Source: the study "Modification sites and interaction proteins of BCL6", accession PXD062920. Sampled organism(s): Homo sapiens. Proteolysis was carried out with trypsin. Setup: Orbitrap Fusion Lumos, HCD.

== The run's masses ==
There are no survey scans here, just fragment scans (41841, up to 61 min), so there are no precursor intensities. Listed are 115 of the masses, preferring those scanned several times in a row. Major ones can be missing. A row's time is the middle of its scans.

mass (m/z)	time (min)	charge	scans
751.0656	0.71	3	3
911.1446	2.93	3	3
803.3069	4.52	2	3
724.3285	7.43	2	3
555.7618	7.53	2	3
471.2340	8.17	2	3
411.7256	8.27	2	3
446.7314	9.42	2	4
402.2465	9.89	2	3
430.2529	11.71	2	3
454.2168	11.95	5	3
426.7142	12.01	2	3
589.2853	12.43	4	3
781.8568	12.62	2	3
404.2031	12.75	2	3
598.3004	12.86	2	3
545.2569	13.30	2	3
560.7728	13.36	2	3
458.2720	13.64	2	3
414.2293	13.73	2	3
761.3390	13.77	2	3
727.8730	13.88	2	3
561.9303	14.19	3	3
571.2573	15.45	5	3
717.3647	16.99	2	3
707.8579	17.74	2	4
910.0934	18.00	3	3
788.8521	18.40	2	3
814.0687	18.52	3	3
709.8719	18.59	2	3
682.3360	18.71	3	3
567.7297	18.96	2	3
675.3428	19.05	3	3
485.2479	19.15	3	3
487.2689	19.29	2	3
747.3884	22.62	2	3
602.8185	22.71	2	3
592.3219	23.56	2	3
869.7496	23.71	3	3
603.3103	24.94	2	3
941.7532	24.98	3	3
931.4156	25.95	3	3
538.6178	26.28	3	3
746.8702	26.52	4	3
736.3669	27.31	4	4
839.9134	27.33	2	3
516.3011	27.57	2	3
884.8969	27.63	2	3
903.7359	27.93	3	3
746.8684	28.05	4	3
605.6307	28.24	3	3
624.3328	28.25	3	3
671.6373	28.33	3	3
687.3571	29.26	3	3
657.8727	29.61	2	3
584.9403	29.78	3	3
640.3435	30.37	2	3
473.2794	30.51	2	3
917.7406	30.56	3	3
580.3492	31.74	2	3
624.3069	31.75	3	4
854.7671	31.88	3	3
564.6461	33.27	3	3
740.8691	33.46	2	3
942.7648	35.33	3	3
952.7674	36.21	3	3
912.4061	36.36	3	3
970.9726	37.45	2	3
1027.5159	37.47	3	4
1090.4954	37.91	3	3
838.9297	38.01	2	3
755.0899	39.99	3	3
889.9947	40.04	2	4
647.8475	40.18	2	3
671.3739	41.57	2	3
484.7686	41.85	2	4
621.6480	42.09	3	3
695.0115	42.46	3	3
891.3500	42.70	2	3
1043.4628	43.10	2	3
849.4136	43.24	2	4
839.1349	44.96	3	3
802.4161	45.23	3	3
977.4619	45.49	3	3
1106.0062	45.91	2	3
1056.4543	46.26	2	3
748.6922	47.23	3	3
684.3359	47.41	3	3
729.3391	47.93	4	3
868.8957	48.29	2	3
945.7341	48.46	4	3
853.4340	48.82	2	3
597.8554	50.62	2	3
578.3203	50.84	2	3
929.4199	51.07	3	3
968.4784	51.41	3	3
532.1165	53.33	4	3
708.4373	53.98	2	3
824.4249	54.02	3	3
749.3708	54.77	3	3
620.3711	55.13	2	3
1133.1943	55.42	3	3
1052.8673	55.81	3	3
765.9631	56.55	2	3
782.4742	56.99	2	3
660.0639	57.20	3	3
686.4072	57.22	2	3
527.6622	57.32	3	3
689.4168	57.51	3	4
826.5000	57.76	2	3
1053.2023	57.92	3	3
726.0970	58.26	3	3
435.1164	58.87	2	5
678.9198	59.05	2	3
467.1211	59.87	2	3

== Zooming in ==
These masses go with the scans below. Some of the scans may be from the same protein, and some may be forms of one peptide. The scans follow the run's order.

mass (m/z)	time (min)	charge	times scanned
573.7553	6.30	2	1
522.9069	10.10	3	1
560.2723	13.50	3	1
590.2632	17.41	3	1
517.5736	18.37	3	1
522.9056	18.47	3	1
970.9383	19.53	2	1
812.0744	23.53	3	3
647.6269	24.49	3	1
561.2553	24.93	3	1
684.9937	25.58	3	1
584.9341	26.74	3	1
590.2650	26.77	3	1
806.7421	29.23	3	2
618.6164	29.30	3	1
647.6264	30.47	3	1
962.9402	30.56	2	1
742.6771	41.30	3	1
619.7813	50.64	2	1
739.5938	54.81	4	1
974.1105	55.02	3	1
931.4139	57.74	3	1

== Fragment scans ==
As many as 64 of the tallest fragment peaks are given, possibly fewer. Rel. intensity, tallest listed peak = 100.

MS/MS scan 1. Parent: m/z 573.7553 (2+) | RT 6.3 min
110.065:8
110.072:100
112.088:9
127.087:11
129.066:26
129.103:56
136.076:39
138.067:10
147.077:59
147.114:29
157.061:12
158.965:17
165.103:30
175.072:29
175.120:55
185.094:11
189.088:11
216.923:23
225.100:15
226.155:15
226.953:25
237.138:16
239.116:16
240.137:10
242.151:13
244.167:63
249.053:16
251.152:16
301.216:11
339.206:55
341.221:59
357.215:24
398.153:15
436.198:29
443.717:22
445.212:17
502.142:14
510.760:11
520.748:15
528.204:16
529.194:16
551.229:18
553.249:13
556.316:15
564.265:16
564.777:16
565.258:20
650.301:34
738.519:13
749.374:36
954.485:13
Assigned peaks:
175.120 y(1)+ +R
436.198 y(3)+ +TC[+57.0215]
551.229 y(4)+ +D
650.301 y(5)+ +V
749.374 y(6)+ +V
443.717 y(7)++ +H
398.153 b(3)+ +MEH
110.072 immonium H
112.088 immonium R-NH3
Proposed peptide: MEHVVDTC[+57.0215]R
Certainty: 99%

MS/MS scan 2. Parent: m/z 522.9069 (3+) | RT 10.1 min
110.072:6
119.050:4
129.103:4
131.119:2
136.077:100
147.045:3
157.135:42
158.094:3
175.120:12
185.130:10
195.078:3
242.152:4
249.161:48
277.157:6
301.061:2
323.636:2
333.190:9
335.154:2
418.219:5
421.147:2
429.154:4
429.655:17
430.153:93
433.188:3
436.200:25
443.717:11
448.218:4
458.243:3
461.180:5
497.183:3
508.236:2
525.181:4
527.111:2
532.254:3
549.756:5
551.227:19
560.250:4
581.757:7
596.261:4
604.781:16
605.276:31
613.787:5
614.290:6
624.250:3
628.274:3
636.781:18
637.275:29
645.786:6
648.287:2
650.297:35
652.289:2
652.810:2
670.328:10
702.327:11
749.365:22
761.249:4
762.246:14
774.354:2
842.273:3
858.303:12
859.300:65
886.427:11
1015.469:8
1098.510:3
Compared with scan 1, the neutral mass is about 420.20 Da heavier. Recurring here: that scan's y(1)+, y(3)+, y(4)+, y(5)+, y(6)+ and y(7)++.
Assigned peaks:
175.120 y(1)+ +R
335.154 y(2)+ +C[+57.0215]
436.200 y(3)+ +T
551.227 y(4)+ +D
650.297 y(5)+ +V
749.365 y(6)+ +V
886.427 y(7)+ +H
443.717 y(7)++
1015.469 y(8)+ +E
508.236 y(8)++
581.757 y(9)++ +M[+15.9949]
645.786 y(10)++ +Q
702.327 y(11)++ +L
277.157 b(2)+ +YL
158.094 y(1)-NH3+
1098.510 y(9)-CH4SO+
549.756 y(9)-CH4SO++
613.787 y(10)-CH4SO++
636.781 y(10)-H2O++
637.275 y(10)-NH3++
670.328 y(11)-CH4SO++
249.161 a(2)+
242.152 internal-LQ
110.072 immonium H
136.077 immonium Y
614.290 y(10)-CH4SO++ isotope
Proposed peptide: YLQM[+15.9949]EHVVDTC[+57.0215]R
Certainty: 99%

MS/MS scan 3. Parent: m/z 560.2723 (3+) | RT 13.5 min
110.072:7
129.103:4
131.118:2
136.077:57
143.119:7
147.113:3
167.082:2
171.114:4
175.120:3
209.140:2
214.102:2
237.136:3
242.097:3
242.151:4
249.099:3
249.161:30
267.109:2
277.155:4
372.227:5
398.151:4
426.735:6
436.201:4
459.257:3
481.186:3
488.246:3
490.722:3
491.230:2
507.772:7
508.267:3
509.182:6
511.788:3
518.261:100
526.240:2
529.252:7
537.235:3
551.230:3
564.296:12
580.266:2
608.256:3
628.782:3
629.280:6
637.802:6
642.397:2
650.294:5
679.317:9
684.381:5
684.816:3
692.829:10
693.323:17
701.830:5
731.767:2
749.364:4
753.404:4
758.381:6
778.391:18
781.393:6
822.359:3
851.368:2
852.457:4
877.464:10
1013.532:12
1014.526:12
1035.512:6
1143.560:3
Compared with scan 2, this peptide measures about 112.10 Da heavier. The peaks in common include scan 2's b(2)+. Moved by the same mass, divided by the ion's charge: that scan's y(9)++ to 637.802 (y(10)++ here), y(10)++ to 701.830 (y(11)++ here), y(11)++ to 758.381 (y(12)++ here).
Assigned peaks:
147.113 y(1)+ +K
564.296 y(4)+ +TC[+57.0215]R
679.317 y(5)+ +D
778.391 y(6)+ +V
877.464 y(7)+ +V
1014.526 y(8)+ +H
1143.560 y(9)+ +E
637.802 y(10)++ +M
701.830 y(11)++ +Q
758.381 y(12)++ +L
277.155 b(2)+ +YL
129.103 y(1)-H2O+
629.280 y(10)-NH3++
692.829 y(11)-H2O++
693.323 y(11)-NH3++
749.364 y(12)-H2O++
249.161 a(2)+
209.140 internal-HV-CO
237.136 internal-HV
242.151 internal-LQ
249.099 internal-EH-H2O
267.109 internal-EH
398.151 internal-MEH
110.072 immonium H
136.077 immonium Y
Proposed peptide: YLQMEHVVDTC[+57.0215]RK
Certainty: 99%

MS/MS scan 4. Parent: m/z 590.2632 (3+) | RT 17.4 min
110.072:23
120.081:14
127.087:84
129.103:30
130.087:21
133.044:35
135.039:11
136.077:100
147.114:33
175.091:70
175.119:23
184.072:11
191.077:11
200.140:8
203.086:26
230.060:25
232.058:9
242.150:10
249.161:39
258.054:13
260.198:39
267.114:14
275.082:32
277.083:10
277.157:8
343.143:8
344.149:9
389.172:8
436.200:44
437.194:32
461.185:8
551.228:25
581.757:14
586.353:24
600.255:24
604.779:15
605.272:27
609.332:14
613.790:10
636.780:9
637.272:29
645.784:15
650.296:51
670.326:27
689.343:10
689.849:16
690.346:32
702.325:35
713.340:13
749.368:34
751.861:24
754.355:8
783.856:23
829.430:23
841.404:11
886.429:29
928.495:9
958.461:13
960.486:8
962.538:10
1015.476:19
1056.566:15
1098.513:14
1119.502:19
Compared with scan 2, the neutral mass is about 202.07 Da heavier. Recurring here: that scan's y(4)+, y(5)+, y(6)+, y(7)+, y(8)+, y(9)++, y(10)++ and y(11)++.
Assigned peaks:
175.119 y(1)+ +R
436.200 y(3)+ +TC[+57.0215]
551.228 y(4)+ +D
650.296 y(5)+ +V
749.368 y(6)+ +V
886.429 y(7)+ +H
1015.476 y(8)+ +E
581.757 y(9)++ +M[+15.9949]
645.784 y(10)++ +Q
702.325 y(11)++ +L
783.856 y(12)++ +Y
203.086 b(2)+ +AM
1119.502 b(9)+
267.114 y(4)-H2O++
613.790 y(10)-CH4SO++
636.780 y(10)-H2O++
637.272 y(10)-NH3++
670.326 y(11)-CH4SO++
751.861 y(12)-CH4SO++
175.091 a(2)+
242.150 internal-LQ
249.161 internal-YL-CO
277.157 internal-YL
110.072 immonium H
133.044 immonium C(cam)
136.077 immonium Y
Proposed peptide: AMYLQM[+15.9949]EHVVDTC[+57.0215]R
Certainty: 99%

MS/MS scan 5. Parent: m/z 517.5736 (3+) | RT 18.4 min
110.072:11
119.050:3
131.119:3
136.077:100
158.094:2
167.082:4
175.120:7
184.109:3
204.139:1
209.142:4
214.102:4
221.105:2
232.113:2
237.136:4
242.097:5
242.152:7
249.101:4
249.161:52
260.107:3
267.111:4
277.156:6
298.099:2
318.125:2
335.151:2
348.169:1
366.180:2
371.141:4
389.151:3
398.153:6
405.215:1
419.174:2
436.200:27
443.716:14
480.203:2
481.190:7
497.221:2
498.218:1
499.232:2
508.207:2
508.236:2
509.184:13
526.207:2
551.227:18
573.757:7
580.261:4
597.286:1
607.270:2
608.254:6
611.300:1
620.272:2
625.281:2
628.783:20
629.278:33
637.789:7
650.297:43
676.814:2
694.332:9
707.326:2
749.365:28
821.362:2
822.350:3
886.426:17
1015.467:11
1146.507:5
Compared with scan 2, the neutral mass is about 16.00 Da lighter. Recurring here: scan 2's y(3)+, y(4)+, y(5)+, y(6)+, y(7)+, y(7)++, y(8)+ and y(8)++. Shifted by that mass, divided by the ion's charge: that scan's y(9)++ to 573.757, y(10)++ to 637.789, y(11)++ to 694.332.
Assigned peaks:
175.120 y(1)+ +R
335.151 y(2)+ +C[+57.0215]
436.200 y(3)+ +T
551.227 y(4)+ +D
650.297 y(5)+ +V
749.365 y(6)+ +V
886.426 y(7)+ +H
443.716 y(7)++
1015.467 y(8)+ +E
508.236 y(8)++
1146.507 y(9)+ +M
573.757 y(9)++
637.789 y(10)++ +Q
694.332 y(11)++ +L
277.156 b(2)+ +YL
405.215 b(3)+ +Q
158.094 y(1)-NH3+
318.125 y(2)-NH3+
419.174 y(3)-NH3+
267.111 y(4)-H2O++
366.180 y(6)-H2O++
499.232 y(8)-H2O++
628.783 y(10)-H2O++
629.278 y(10)-NH3++
249.161 a(2)+
209.142 internal-HV-CO
232.113 internal-QM-CO
237.136 internal-HV
242.152 internal-LQ
260.107 internal-QM
371.141 internal-QME-H2O
389.151 internal-QME
398.153 internal-MEH
497.221 internal-MEHV
526.207 internal-QMEH
110.072 immonium H
136.077 immonium Y
Proposed peptide: YLQMEHVVDTC[+57.0215]R
Certainty: 99%

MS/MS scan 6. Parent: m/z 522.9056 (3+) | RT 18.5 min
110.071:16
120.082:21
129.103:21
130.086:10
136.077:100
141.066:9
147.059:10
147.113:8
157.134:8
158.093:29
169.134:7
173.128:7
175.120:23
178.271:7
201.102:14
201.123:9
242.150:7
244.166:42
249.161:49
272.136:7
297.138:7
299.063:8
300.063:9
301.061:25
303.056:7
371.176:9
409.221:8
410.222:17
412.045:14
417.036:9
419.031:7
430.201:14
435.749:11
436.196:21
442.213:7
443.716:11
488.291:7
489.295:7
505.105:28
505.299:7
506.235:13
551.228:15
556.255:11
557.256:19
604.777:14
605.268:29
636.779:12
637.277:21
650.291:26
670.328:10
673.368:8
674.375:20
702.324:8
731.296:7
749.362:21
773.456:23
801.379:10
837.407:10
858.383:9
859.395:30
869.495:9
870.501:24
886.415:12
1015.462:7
Same precursor as scan 2, but 8 min later. The peaks in common include that scan's y(3)+, y(4)+, y(5)+, y(6)+, y(7)+, y(7)++, y(8)+ and y(11)++.
Assigned peaks:
175.120 y(1)+ +R
436.196 y(3)+ +TC[+57.0215]
551.228 y(4)+ +D
650.291 y(5)+ +V
749.362 y(6)+ +V
886.415 y(7)+ +H
443.716 y(7)++
1015.462 y(8)+ +E
702.324 y(11)++ +LQM[+15.9949]
158.093 y(1)-NH3+
636.779 y(10)-H2O++
637.277 y(10)-NH3++
670.328 y(11)-CH4SO++
557.256 b(9)-H2O++
249.161 a(2)+
110.071 immonium H
136.077 immonium Y
Proposed peptide: YLQM[+15.9949]EHVVDTC[+57.0215]R
Certainty: 99%

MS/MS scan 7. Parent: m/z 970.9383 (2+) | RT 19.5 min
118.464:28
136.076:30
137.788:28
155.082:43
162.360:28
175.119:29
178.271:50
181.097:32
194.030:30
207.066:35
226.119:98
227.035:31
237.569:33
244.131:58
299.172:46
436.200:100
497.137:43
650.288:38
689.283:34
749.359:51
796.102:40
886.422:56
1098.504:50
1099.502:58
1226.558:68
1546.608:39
Against scan 4, the neutral mass is about 172.09 Da heavier. The peaks in common include scan 4's y(1)+, y(3)+, y(5)+, y(6)+ and y(7)+.
Assigned peaks:
175.119 y(1)+ +R
436.200 y(3)+ +TC[+57.0215]
650.288 y(5)+ +VD
749.359 y(6)+ +V
886.422 y(7)+ +H
244.131 b(3)+ +ATA
1098.504 y(9)-CH4SO+
1226.558 y(10)-CH4SO+
155.082 b(2)-H2O+
226.119 b(3)-H2O+
136.076 immonium Y
1099.502 y(9)-CH4SO+ isotope
Proposed peptide: ATAMYLQM[+15.9949]EHVVDTC[+57.0215]R
Certainty: 80%
Lower-ranked matches: ATAM[+15.9949]YLQMEHVVDTC[+57.0215]R (10%)
The peaks do not settle the modification site.

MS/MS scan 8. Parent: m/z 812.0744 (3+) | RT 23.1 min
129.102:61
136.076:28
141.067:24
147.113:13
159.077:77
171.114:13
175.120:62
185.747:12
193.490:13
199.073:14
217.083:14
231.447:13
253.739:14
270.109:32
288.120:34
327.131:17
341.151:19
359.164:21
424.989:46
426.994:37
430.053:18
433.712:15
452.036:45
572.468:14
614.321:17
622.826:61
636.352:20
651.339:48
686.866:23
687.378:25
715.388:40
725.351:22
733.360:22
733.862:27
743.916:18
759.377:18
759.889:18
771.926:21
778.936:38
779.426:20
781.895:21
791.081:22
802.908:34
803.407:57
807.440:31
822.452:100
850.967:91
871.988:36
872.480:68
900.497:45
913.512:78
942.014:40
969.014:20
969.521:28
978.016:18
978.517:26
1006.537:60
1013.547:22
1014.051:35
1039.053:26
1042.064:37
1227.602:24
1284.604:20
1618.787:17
Assigned peaks:
175.120 y(1)+ +R
636.352 y(5)+
622.826 y(10)++
715.388 y(11)++ +K[+57.0215]
771.926 y(12)++ +I
807.440 y(13)++ +A
850.967 y(14)++ +S
900.497 y(15)++ +V
159.077 b(2)+ +AS
288.120 b(3)+ +E
359.164 y(3)-NH3+
1227.602 y(10)-NH3+
614.321 y(10)-NH3++
141.067 b(2)-H2O+
270.109 b(3)-H2O+
341.151 b(4)-H2O+
Proposed peptide: ASEAEM[+15.9949]VSAIK[+57.0215]PPREEFLNSR
Certainty: 30%
Lower-ranked matches: ASEAEM[+15.9949]VSAIKPPRE[+57.0215]EFLNSR (20%); ASEAEM[+15.9949]VSAIKPPREE[+57.0215]FLNSR (20%)
The peaks do not settle the modification site.

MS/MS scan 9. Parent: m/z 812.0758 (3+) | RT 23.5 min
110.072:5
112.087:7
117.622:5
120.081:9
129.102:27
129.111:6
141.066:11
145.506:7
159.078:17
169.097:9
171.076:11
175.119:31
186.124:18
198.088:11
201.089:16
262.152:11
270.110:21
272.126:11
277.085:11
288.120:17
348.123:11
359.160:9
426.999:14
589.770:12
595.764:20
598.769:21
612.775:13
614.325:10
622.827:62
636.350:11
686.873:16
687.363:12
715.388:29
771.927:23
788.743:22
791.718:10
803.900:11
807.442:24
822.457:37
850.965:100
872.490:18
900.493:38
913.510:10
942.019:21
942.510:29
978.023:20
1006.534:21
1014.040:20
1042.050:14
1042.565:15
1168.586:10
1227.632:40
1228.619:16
Assigned peaks:
175.119 y(1)+ +R
262.152 y(2)+ +S
636.350 y(5)+ +FLN
622.827 y(10)++
715.388 y(11)++ +K[+57.0215]
771.927 y(12)++ +I
807.442 y(13)++ +A
850.965 y(14)++ +S
900.493 y(15)++ +V
159.078 b(2)+ +AS
288.120 b(3)+ +E
359.160 b(4)+ +A
1227.632 y(10)-NH3+
141.066 b(2)-H2O+
270.110 b(3)-H2O+
201.089 internal-EA
277.085 internal-EM[+15.9949]
348.123 internal-AEM[+15.9949]
112.087 immonium R-NH3
120.081 immonium F
Proposed peptide: ASEAEM[+15.9949]VSAIK[+57.0215]PPREEFLNSR
Certainty: 70%

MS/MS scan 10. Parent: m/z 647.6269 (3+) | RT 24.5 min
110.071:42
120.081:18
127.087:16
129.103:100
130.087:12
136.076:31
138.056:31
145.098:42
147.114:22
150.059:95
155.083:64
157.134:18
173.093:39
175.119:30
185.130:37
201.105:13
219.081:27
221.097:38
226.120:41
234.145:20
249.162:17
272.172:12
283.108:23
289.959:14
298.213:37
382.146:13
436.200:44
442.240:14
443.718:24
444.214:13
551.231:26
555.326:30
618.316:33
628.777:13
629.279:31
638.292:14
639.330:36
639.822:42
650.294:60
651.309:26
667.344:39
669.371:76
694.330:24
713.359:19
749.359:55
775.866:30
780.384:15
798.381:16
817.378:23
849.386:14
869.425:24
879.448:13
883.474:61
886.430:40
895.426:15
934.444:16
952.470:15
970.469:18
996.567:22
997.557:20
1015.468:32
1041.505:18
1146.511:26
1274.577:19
Compared with scan 4, this peptide measures about 172.09 Da heavier. Recurring here: scan 4's y(1)+, y(3)+, y(4)+, y(5)+, y(6)+, y(7)+ and y(8)+.
Assigned peaks:
175.119 y(1)+ +R
436.200 y(3)+ +TC[+57.0215]
551.231 y(4)+ +D
650.294 y(5)+ +V
749.359 y(6)+ +V
886.430 y(7)+ +H
443.718 y(7)++
1015.468 y(8)+ +E
1146.511 y(9)+ +M
1274.577 y(10)+ +Q
694.330 y(11)++ +L
775.866 y(12)++ +Y
849.386 y(13)++ +M[+15.9949]
173.093 b(2)+ +AT
628.777 y(10)-H2O++
629.279 y(10)-NH3++
817.378 y(13)-CH4SO++
155.083 b(2)-H2O+
226.120 b(3)-H2O+
145.098 a(2)+
382.146 internal-AM[+15.9949]Y
110.071 immonium H
136.076 immonium Y
Proposed peptide: ATAM[+15.9949]YLQMEHVVDTC[+57.0215]R
Certainty: 99%

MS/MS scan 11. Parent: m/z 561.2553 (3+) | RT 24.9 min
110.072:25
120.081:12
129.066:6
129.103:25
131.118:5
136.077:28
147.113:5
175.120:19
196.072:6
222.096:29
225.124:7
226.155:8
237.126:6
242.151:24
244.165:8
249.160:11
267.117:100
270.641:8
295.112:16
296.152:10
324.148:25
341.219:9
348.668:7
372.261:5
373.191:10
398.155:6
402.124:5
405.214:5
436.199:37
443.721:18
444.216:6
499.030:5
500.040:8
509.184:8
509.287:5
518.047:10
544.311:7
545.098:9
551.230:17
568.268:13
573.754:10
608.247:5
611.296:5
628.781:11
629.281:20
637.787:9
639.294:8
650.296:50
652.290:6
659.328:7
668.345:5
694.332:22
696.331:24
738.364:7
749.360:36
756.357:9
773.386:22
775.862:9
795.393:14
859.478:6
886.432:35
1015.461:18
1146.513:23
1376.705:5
Relative to scan 5, the neutral mass is about 131.05 Da heavier. Recurring here: that scan's y(6)+, y(7)+, y(7)++, y(8)+, y(9)+, y(9)++, y(10)++ and y(11)++.
Assigned peaks:
175.120 y(1)+ +R
436.199 y(3)+ +TC[+57.0215]
551.230 y(4)+ +D
650.296 y(5)+ +V
749.360 y(6)+ +V
886.432 y(7)+ +H
443.721 y(7)++
1015.461 y(8)+ +E
1146.513 y(9)+ +M
573.754 y(9)++
637.787 y(10)++ +Q
694.332 y(11)++ +L
775.862 y(12)++ +Y
295.112 b(2)+ +MY
628.781 y(10)-H2O++
629.281 y(10)-NH3++
267.117 a(2)+
242.151 internal-LQ
373.191 internal-LQM
405.214 internal-YLQ
110.072 immonium H
136.077 immonium Y
Proposed peptide: MYLQMEHVVDTC[+57.0215]R
Certainty: 99%

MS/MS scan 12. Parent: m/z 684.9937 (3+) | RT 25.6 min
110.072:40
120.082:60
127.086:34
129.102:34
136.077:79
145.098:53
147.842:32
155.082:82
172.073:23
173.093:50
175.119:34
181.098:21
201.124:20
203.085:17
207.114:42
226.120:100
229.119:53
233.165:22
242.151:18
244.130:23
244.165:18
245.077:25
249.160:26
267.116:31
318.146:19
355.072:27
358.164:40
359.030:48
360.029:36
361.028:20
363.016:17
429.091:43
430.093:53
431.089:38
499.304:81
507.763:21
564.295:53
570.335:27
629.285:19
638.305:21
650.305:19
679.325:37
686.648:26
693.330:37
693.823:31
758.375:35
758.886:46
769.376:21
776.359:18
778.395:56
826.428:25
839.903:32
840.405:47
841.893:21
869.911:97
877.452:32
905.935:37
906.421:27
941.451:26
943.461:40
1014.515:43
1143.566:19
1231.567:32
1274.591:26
Relative to scan 3, the neutral mass is about 374.16 Da heavier. Recurring here: scan 3's y(4)+, y(5)+, y(6)+, y(7)+, y(8)+, y(9)+ and y(12)++.
Assigned peaks:
564.295 y(4)+
679.325 y(5)+ +D
778.395 y(6)+ +V
877.452 y(7)+ +V
1014.515 y(8)+ +H
507.763 y(8)++
1143.566 y(9)+ +E
1274.591 y(10)+ +M
758.375 y(12)++ +LQ
839.903 y(13)++ +Y
173.093 b(2)+ +AT
244.130 b(3)+ +A
638.305 b(11)++
129.102 y(1)-H2O+
693.330 y(11)-NH3++
155.082 b(2)-H2O+
226.120 b(3)-H2O+
629.285 b(11)-H2O++
145.098 a(2)+
110.072 immonium H
136.077 immonium Y
840.405 y(13)++ isotope
Proposed peptide: ATAMYLQMEHVVDTC[+57.0215]RK
Certainty: 99%

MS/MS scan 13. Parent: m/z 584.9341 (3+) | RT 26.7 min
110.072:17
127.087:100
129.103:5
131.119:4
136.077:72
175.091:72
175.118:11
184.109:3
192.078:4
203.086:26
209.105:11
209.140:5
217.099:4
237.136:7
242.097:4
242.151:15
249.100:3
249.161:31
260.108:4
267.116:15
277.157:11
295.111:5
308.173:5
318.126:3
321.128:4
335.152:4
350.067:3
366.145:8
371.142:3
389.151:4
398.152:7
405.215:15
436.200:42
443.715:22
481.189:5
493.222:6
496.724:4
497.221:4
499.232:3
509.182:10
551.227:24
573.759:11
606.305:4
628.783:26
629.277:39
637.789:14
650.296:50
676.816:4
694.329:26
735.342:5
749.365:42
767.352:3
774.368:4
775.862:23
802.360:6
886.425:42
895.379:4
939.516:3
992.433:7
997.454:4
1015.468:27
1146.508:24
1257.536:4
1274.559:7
Relative to scan 4, the neutral mass is about 15.99 Da lighter. Shared peaks include scan 4's b(2)+, y(1)+, y(3)+, y(4)+, y(5)+, y(6)+, y(7)+ and y(8)+. Shifted by that mass, divided by the ion's charge: scan 4's y(9)++ to 573.759, y(10)++ to 637.789, y(11)++ to 694.329, y(12)++ to 775.862.
Assigned peaks:
175.118 y(1)+ +R
335.152 y(2)+ +C[+57.0215]
436.200 y(3)+ +T
551.227 y(4)+ +D
650.296 y(5)+ +V
749.365 y(6)+ +V
886.425 y(7)+ +H
443.715 y(7)++
1015.468 y(8)+ +E
1146.508 y(9)+ +M
573.759 y(9)++
1274.559 y(10)+ +Q
637.789 y(10)++
694.329 y(11)++ +L
775.862 y(12)++ +Y
203.086 b(2)+ +AM
318.126 y(2)-NH3+
997.454 y(8)-H2O+
499.232 y(8)-H2O++
1257.536 y(10)-NH3+
628.783 y(10)-H2O++
629.277 y(10)-NH3++
767.352 y(12)-NH3++
175.091 a(2)+
209.140 internal-HV-CO
237.136 internal-HV
242.151 internal-LQ
249.161 internal-YL-CO
260.108 internal-QM
267.116 internal-MY-CO
277.157 internal-YL
295.111 internal-MY
371.142 internal-QME-H2O
389.151 internal-QME
398.152 internal-MEH
405.215 internal-YLQ
497.221 internal-MEHV
110.072 immonium H
136.077 immonium Y
Proposed peptide: AMYLQMEHVVDTC[+57.0215]R
Certainty: 99%

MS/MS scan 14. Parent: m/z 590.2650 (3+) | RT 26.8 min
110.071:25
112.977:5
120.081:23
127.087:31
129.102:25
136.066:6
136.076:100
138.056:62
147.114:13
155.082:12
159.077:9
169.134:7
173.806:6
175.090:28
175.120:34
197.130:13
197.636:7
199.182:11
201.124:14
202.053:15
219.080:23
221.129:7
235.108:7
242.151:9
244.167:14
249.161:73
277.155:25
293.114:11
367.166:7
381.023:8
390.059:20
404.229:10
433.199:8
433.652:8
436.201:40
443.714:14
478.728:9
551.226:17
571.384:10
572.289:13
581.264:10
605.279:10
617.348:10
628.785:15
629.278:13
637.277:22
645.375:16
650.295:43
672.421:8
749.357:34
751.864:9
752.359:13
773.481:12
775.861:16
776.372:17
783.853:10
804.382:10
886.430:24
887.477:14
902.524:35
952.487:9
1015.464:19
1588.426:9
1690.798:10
Same precursor as scan 4, but 9 min later. A modification may sit on another residue here, which would move the fragments between the two sites. Recurring here: that scan's y(1)+, y(3)+, y(4)+, y(5)+, y(6)+, y(7)+ and y(8)+.
Assigned peaks:
175.120 y(1)+ +R
436.201 y(3)+ +TC[+57.0215]
551.226 y(4)+ +D
650.295 y(5)+ +V
749.357 y(6)+ +V
886.430 y(7)+ +H
443.714 y(7)++
1015.464 y(8)+ +E
775.861 y(12)++
219.080 b(2)+ +AM[+15.9949]
628.785 y(10)-H2O++
629.278 y(10)-NH3++
155.082 b(2)-CH4SO+
605.279 b(5)-H2O+
110.071 immonium H
136.076 immonium Y
Proposed peptide: AM[+15.9949]YLQMEHVVDTC[+57.0215]R
Certainty: 99%

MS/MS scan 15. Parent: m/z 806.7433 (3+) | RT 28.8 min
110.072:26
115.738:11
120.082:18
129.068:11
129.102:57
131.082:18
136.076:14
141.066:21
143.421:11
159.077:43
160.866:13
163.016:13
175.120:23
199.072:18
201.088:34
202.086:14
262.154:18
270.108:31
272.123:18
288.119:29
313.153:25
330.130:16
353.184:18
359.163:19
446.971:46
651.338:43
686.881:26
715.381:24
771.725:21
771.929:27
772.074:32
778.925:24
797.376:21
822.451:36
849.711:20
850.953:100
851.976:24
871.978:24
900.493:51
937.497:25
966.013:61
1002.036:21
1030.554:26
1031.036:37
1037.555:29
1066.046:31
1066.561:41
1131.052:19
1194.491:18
Assigned peaks:
175.120 y(1)+ +R
262.154 y(2)+ +S
651.338 y(10)++
715.381 y(11)++ +K
771.929 y(12)++ +I
850.953 y(14)++ +SA
900.493 y(15)++ +V
966.013 y(16)++ +M
1030.554 y(17)++ +E
1066.046 y(18)++ +A
159.077 b(2)+ +AS
288.119 b(3)+ +E
359.163 b(4)+ +A
141.066 b(2)-H2O+
270.108 b(3)-H2O+
131.082 a(2)+
201.088 internal-EA
330.130 internal-EAE
120.082 immonium F
Proposed peptide: ASEAEMVSAIKPPRE[+57.0215]EFLNSR
Certainty: 35%
Lower-ranked matches: ASEAEMVSAIKPPREE[+57.0215]FLNSR (35%)
The peaks do not settle the modification site.

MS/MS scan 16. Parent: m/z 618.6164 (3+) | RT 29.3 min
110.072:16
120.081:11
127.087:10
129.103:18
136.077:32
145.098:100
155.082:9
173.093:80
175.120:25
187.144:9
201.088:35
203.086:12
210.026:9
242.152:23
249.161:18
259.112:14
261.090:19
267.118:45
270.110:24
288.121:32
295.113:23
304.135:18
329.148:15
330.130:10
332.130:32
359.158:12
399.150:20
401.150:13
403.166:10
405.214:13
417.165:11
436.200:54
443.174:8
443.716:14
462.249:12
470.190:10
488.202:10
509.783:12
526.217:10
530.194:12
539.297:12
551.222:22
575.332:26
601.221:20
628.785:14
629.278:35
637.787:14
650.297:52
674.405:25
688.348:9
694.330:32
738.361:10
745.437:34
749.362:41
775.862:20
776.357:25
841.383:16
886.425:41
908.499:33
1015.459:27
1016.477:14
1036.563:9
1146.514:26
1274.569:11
Compared with scan 13, this peptide measures about 101.05 Da heavier. Shared peaks include that scan's y(7)+, y(7)++, y(8)+, y(9)+, y(10)+, y(10)++, y(11)++ and y(12)++. Moved by the same mass: that scan's b(2)+ to 304.135 (b(3)+ here).
Assigned peaks:
175.120 y(1)+ +R
436.200 y(3)+ +TC[+57.0215]
551.222 y(4)+ +D
650.297 y(5)+ +V
749.362 y(6)+ +V
886.425 y(7)+ +H
443.716 y(7)++
1015.459 y(8)+ +E
1146.514 y(9)+ +M
1274.569 y(10)+ +Q
637.787 y(10)++
694.330 y(11)++ +L
775.862 y(12)++ +Y
841.383 y(13)++ +M
173.093 b(2)+ +TA
304.135 b(3)+ +M
628.785 y(10)-H2O++
629.278 y(10)-NH3++
155.082 b(2)-H2O+
145.098 a(2)+
203.086 internal-AM
242.152 internal-LQ
261.090 internal-ME
267.118 internal-MY-CO
295.113 internal-MY
405.214 internal-YLQ
110.072 immonium H
136.077 immonium Y
776.357 y(12)++ isotope
Proposed peptide: TAMYLQMEHVVDTC[+57.0215]R
Certainty: 99%

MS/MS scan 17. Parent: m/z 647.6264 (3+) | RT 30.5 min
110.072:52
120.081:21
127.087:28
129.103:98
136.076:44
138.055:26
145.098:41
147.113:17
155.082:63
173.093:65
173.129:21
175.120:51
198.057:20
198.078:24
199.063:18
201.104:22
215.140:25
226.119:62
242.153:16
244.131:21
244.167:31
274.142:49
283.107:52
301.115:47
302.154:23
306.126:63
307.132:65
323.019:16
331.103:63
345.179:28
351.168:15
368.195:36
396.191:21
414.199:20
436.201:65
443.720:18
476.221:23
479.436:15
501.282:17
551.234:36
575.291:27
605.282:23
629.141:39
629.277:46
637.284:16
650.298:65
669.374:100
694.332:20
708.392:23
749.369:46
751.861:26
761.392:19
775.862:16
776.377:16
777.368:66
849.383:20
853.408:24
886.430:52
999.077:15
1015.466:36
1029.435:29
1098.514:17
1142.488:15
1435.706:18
Same precursor as scan 10, but 6 min later. Recurring here: that scan's y(5)+, y(6)+, y(7)+, y(7)++, y(8)+, y(11)++, y(12)++ and y(13)++.
Assigned peaks:
175.120 y(1)+ +R
436.201 y(3)+ +TC[+57.0215]
551.234 y(4)+ +D
650.298 y(5)+ +V
749.369 y(6)+ +V
886.430 y(7)+ +H
443.720 y(7)++
1015.466 y(8)+ +E
694.332 y(11)++ +LQM
775.862 y(12)++ +Y
849.383 y(13)++ +M[+15.9949]
173.093 b(2)+ +AT
244.131 b(3)+ +A
629.277 y(10)-NH3++
155.082 b(2)-H2O+
226.119 b(3)-H2O+
777.368 b(7)-H2O+
145.098 a(2)+
242.153 internal-LQ
110.072 immonium H
136.076 immonium Y
Proposed peptide: ATAM[+15.9949]YLQMEHVVDTC[+57.0215]R
Certainty: 98%

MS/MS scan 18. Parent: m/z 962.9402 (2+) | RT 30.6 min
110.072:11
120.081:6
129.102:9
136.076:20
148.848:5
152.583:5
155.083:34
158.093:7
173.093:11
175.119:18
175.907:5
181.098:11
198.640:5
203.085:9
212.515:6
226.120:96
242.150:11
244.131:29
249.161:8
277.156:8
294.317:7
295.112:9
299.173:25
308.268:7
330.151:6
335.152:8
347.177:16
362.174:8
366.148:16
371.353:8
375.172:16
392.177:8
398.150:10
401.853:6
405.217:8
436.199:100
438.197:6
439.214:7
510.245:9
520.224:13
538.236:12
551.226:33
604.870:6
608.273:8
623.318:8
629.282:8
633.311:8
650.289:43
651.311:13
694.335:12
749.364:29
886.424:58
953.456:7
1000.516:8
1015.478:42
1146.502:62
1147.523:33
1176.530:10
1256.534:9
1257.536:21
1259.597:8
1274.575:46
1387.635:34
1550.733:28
Compared with scan 17, this peptide measures about 15.99 Da lighter. Recurring here: that scan's y(1)+, y(3)+, y(4)+, y(5)+, y(6)+, y(7)+, y(8)+ and y(11)++.
Assigned peaks:
175.119 y(1)+ +R
335.152 y(2)+ +C[+57.0215]
436.199 y(3)+ +T
551.226 y(4)+ +D
650.289 y(5)+ +V
749.364 y(6)+ +V
886.424 y(7)+ +H
1015.478 y(8)+ +E
1146.502 y(9)+ +M
1274.575 y(10)+ +Q
1387.635 y(11)+ +L
694.335 y(11)++
1550.733 y(12)+ +Y
173.093 b(2)+ +AT
244.131 b(3)+ +A
375.172 b(4)+ +M
538.236 b(5)+ +Y
651.311 b(6)+ +L
1176.530 b(10)+
158.093 y(1)-NH3+
1256.534 y(10)-H2O+
1257.536 y(10)-NH3+
155.083 b(2)-H2O+
226.120 b(3)-H2O+
520.224 b(5)-H2O+
633.311 b(6)-H2O+
629.282 b(11)-H2O++
347.177 a(4)+
510.245 a(5)+
203.085 internal-AM
242.150 internal-LQ
249.161 internal-YL-CO
277.156 internal-YL
295.112 internal-MY
366.148 internal-AMY
398.150 internal-MEH
405.217 internal-YLQ
110.072 immonium H
136.076 immonium Y
Proposed peptide: ATAMYLQMEHVVDTC[+57.0215]R
Certainty: 99%

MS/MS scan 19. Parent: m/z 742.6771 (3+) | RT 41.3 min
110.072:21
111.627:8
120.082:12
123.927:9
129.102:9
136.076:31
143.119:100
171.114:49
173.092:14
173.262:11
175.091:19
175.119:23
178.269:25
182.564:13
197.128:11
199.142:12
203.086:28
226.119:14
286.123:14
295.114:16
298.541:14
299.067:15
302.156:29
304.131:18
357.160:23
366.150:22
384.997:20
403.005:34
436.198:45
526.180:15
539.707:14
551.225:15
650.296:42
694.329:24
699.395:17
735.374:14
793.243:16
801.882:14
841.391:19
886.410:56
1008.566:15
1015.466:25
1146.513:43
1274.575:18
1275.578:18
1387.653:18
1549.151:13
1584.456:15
Against scan 18, the neutral mass is about 301.14 Da heavier. Shared peaks include that scan's y(4)+, y(5)+, y(7)+, y(8)+, y(9)+, y(10)+, y(11)+ and y(11)++.
Assigned peaks:
175.119 y(1)+ +R
436.198 y(3)+ +TC[+57.0215]
551.225 y(4)+ +D
650.296 y(5)+ +V
886.410 y(7)+ +HV
1015.466 y(8)+ +E
1146.513 y(9)+ +M
1274.575 y(10)+ +Q
1387.653 y(11)+ +L
694.329 y(11)++
841.391 y(13)++ +MY
171.114 b(2)+ +AV
302.156 b(3)+ +M
143.119 a(2)+
173.092 internal-AT
175.091 internal-MA-CO
203.086 internal-MA
295.114 internal-MY
366.150 internal-AMY
110.072 immonium H
136.076 immonium Y
1275.578 y(10)+ isotope
Proposed peptide: AVMATAMYLQMEHVVDTC[+57.0215]R
Certainty: 99%

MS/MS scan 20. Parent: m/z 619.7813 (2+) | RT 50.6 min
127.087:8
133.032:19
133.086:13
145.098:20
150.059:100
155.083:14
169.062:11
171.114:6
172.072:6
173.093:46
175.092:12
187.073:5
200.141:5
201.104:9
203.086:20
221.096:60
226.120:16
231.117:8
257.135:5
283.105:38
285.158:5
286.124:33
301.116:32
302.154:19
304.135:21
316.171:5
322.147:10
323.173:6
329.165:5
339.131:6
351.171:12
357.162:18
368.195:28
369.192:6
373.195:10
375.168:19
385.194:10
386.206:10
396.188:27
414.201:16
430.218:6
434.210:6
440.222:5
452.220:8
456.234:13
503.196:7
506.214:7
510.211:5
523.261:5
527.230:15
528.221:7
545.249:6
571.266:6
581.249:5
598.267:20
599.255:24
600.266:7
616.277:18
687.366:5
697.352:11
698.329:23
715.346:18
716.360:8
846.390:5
Assigned peaks:
150.059 y(1)+ +M
221.096 y(2)+ +A
322.147 y(3)+ +T
187.073 b(2)+ +EG
301.116 b(3)+ +N
414.201 b(4)+ +I
616.277 b(6)+ +MA
715.346 b(7)+ +V
846.390 b(8)+ +M
203.086 y(2)-H2O+
304.135 y(3)-H2O+
375.168 y(4)-H2O+
506.214 y(5)-H2O+
169.062 b(2)-H2O+
283.105 b(3)-H2O+
396.188 b(4)-H2O+
527.230 b(5)-H2O+
528.221 b(5)-NH3+
598.267 b(6)-H2O+
599.255 b(6)-NH3+
698.329 b(7)-NH3+
386.206 a(4)+
145.098 internal-AT-CO
155.083 internal-AT-H2O
171.114 internal-AV
172.072 internal-GN
173.093 internal-AT
231.117 internal-VM
285.158 internal-GNI
302.154 internal-MAV
316.171 internal-IMA
373.195 internal-AVMA
Proposed peptide: EGNIMAVMATAM
Certainty: 99%

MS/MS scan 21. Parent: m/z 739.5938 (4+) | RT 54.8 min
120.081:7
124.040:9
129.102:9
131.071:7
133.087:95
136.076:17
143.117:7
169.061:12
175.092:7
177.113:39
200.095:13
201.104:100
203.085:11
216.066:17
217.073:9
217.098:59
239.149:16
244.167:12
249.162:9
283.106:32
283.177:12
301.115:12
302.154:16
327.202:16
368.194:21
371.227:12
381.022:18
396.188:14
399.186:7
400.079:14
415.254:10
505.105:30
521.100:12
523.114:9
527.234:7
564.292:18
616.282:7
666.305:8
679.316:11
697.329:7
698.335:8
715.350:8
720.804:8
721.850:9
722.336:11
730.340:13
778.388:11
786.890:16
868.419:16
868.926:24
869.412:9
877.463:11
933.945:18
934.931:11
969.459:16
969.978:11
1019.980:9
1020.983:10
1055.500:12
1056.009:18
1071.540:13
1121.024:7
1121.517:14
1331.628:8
Relative to scan 12, this peptide measures about 902.39 Da heavier. Shared peaks include that scan's y(4)+, y(5)+, y(6)+ and y(7)+.
Assigned peaks:
564.292 y(4)+
679.316 y(5)+ +D
778.388 y(6)+ +V
877.463 y(7)+ +V
1071.540 y(8)+ +H[+57.0215]
1331.628 y(10)+ +ME
666.305 y(10)++
730.340 y(11)++ +Q
786.890 y(12)++ +L
868.419 y(13)++ +Y
933.945 y(14)++ +M
969.459 y(15)++ +A
1019.980 y(16)++ +T
1055.500 y(17)++ +A
1121.024 y(18)++ +M
301.115 b(3)+ +EGN
616.282 b(6)+ +IMA
715.350 b(7)+ +V
129.102 y(1)-H2O+
169.061 b(2)-H2O+
283.106 b(3)-H2O+
396.188 b(4)-H2O+
527.234 b(5)-H2O+
697.329 b(7)-H2O+
302.154 internal-MAV
136.076 immonium Y
868.926 y(13)++ isotope
1056.009 y(17)++ isotope
1121.517 y(18)++ isotope
Proposed peptide: EGNIMAVMATAMYLQMEH[+57.0215]VVDTC[+57.0215]RK
Certainty: 85%

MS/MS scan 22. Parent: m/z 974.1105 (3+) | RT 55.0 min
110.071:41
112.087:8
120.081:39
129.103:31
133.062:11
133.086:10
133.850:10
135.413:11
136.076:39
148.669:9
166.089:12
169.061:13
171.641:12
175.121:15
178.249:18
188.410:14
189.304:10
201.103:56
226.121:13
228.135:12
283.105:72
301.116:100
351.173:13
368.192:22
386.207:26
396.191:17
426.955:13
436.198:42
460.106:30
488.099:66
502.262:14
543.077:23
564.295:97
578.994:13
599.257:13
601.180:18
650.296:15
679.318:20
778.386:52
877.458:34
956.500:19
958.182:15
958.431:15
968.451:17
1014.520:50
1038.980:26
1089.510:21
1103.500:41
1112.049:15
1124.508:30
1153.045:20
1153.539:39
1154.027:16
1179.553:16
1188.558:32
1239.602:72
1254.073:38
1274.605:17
Assigned peaks:
564.295 y(4)+
679.318 y(5)+ +D
778.386 y(6)+ +V
877.458 y(7)+ +V
1014.520 y(8)+ +H
1103.500 y(18)++
1153.045 y(19)++ +V
1188.558 y(20)++ +A
1254.073 y(21)++ +M
301.116 b(3)+ +EGN
1089.510 b(11)+
129.103 y(1)-H2O+
1179.553 y(20)-H2O++
169.061 b(2)-H2O+
283.105 b(3)-H2O+
396.191 b(4)-H2O+
599.257 b(6)-NH3+
968.451 precursor-NH3+++
228.135 internal-NI
110.071 immonium H
112.087 immonium R-NH3
136.076 immonium Y
1153.539 y(19)++ isotope
Proposed peptide: EGNIMAVMATAMYLQMEHVVDTC[+57.0215]RK with a sodium ion in place of a proton (+21.982 Da); the site is not settled
Certainty: 40%

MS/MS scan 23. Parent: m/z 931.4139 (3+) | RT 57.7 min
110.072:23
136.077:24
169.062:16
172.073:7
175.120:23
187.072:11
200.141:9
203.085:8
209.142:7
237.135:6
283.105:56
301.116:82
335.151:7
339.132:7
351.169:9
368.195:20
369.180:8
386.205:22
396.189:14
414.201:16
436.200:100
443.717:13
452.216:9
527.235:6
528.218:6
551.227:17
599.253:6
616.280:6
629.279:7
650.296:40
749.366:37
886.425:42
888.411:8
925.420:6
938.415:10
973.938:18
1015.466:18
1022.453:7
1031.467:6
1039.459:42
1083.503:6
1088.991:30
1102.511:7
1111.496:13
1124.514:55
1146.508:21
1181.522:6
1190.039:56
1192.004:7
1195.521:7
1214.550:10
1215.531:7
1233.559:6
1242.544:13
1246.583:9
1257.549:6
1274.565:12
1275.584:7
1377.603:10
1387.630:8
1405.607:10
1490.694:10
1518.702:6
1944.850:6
Assigned peaks: no assignments
Proposed peptide: unknown

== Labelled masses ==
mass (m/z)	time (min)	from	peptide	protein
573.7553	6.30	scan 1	MEHVVDTC[+57.0215]R	BCL6
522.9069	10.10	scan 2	YLQM[+15.9949]EHVVDTC[+57.0215]R	BCL6
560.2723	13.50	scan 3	YLQMEHVVDTC[+57.0215]RK	BCL6
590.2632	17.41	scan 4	AMYLQM[+15.9949]EHVVDTC[+57.0215]R	BCL6
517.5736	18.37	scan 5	YLQMEHVVDTC[+57.0215]R	BCL6
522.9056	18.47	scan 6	YLQM[+15.9949]EHVVDTC[+57.0215]R	BCL6
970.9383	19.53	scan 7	ATAMYLQM[+15.9949]EHVVDTC[+57.0215]R (site uncertain)	BCL6
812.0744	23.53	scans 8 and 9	ASEAEM[+15.9949]VSAIK[+57.0215]PPREEFLNSR (uncertain)	BCL6, if the peptide is right
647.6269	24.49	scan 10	ATAM[+15.9949]YLQMEHVVDTC[+57.0215]R	BCL6
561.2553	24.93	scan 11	MYLQMEHVVDTC[+57.0215]R	BCL6
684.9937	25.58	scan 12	ATAMYLQMEHVVDTC[+57.0215]RK	BCL6
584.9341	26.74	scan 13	AMYLQMEHVVDTC[+57.0215]R	BCL6
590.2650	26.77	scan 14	AM[+15.9949]YLQMEHVVDTC[+57.0215]R	BCL6
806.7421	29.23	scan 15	ASEAEMVSAIKPPRE[+57.0215]EFLNSR (only a guess)	BCL6, if the peptide is right
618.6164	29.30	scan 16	TAMYLQMEHVVDTC[+57.0215]R	BCL6
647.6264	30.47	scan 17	ATAM[+15.9949]YLQMEHVVDTC[+57.0215]R	BCL6
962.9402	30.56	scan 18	ATAMYLQMEHVVDTC[+57.0215]R	BCL6
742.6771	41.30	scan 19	AVMATAMYLQMEHVVDTC[+57.0215]R	BCL6
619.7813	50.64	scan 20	EGNIMAVMATAM	BCL6
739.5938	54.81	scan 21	EGNIMAVMATAMYLQMEH[+57.0215]VVDTC[+57.0215]RK	BCL6
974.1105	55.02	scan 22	EGNIMAVMATAMYLQMEHVVDTC[+57.0215]RK plus a sodium ion in place of a proton (+21.982 Da), site not determined (only a guess)	BCL6, if the peptide is right
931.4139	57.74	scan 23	unassigned	-

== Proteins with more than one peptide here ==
- Scans 1, 2, 3, 4, 5, 6, 7, 10, 11, 12, 13, 14, 16, 17, 18, 19, 20 and 21: 11 peptides of B-cell lymphoma 6 protein (BCL6, P41182). These scans cover residues 99-123 of its 706 residues. Scans 8, 9, 15 and 22 may belong here too.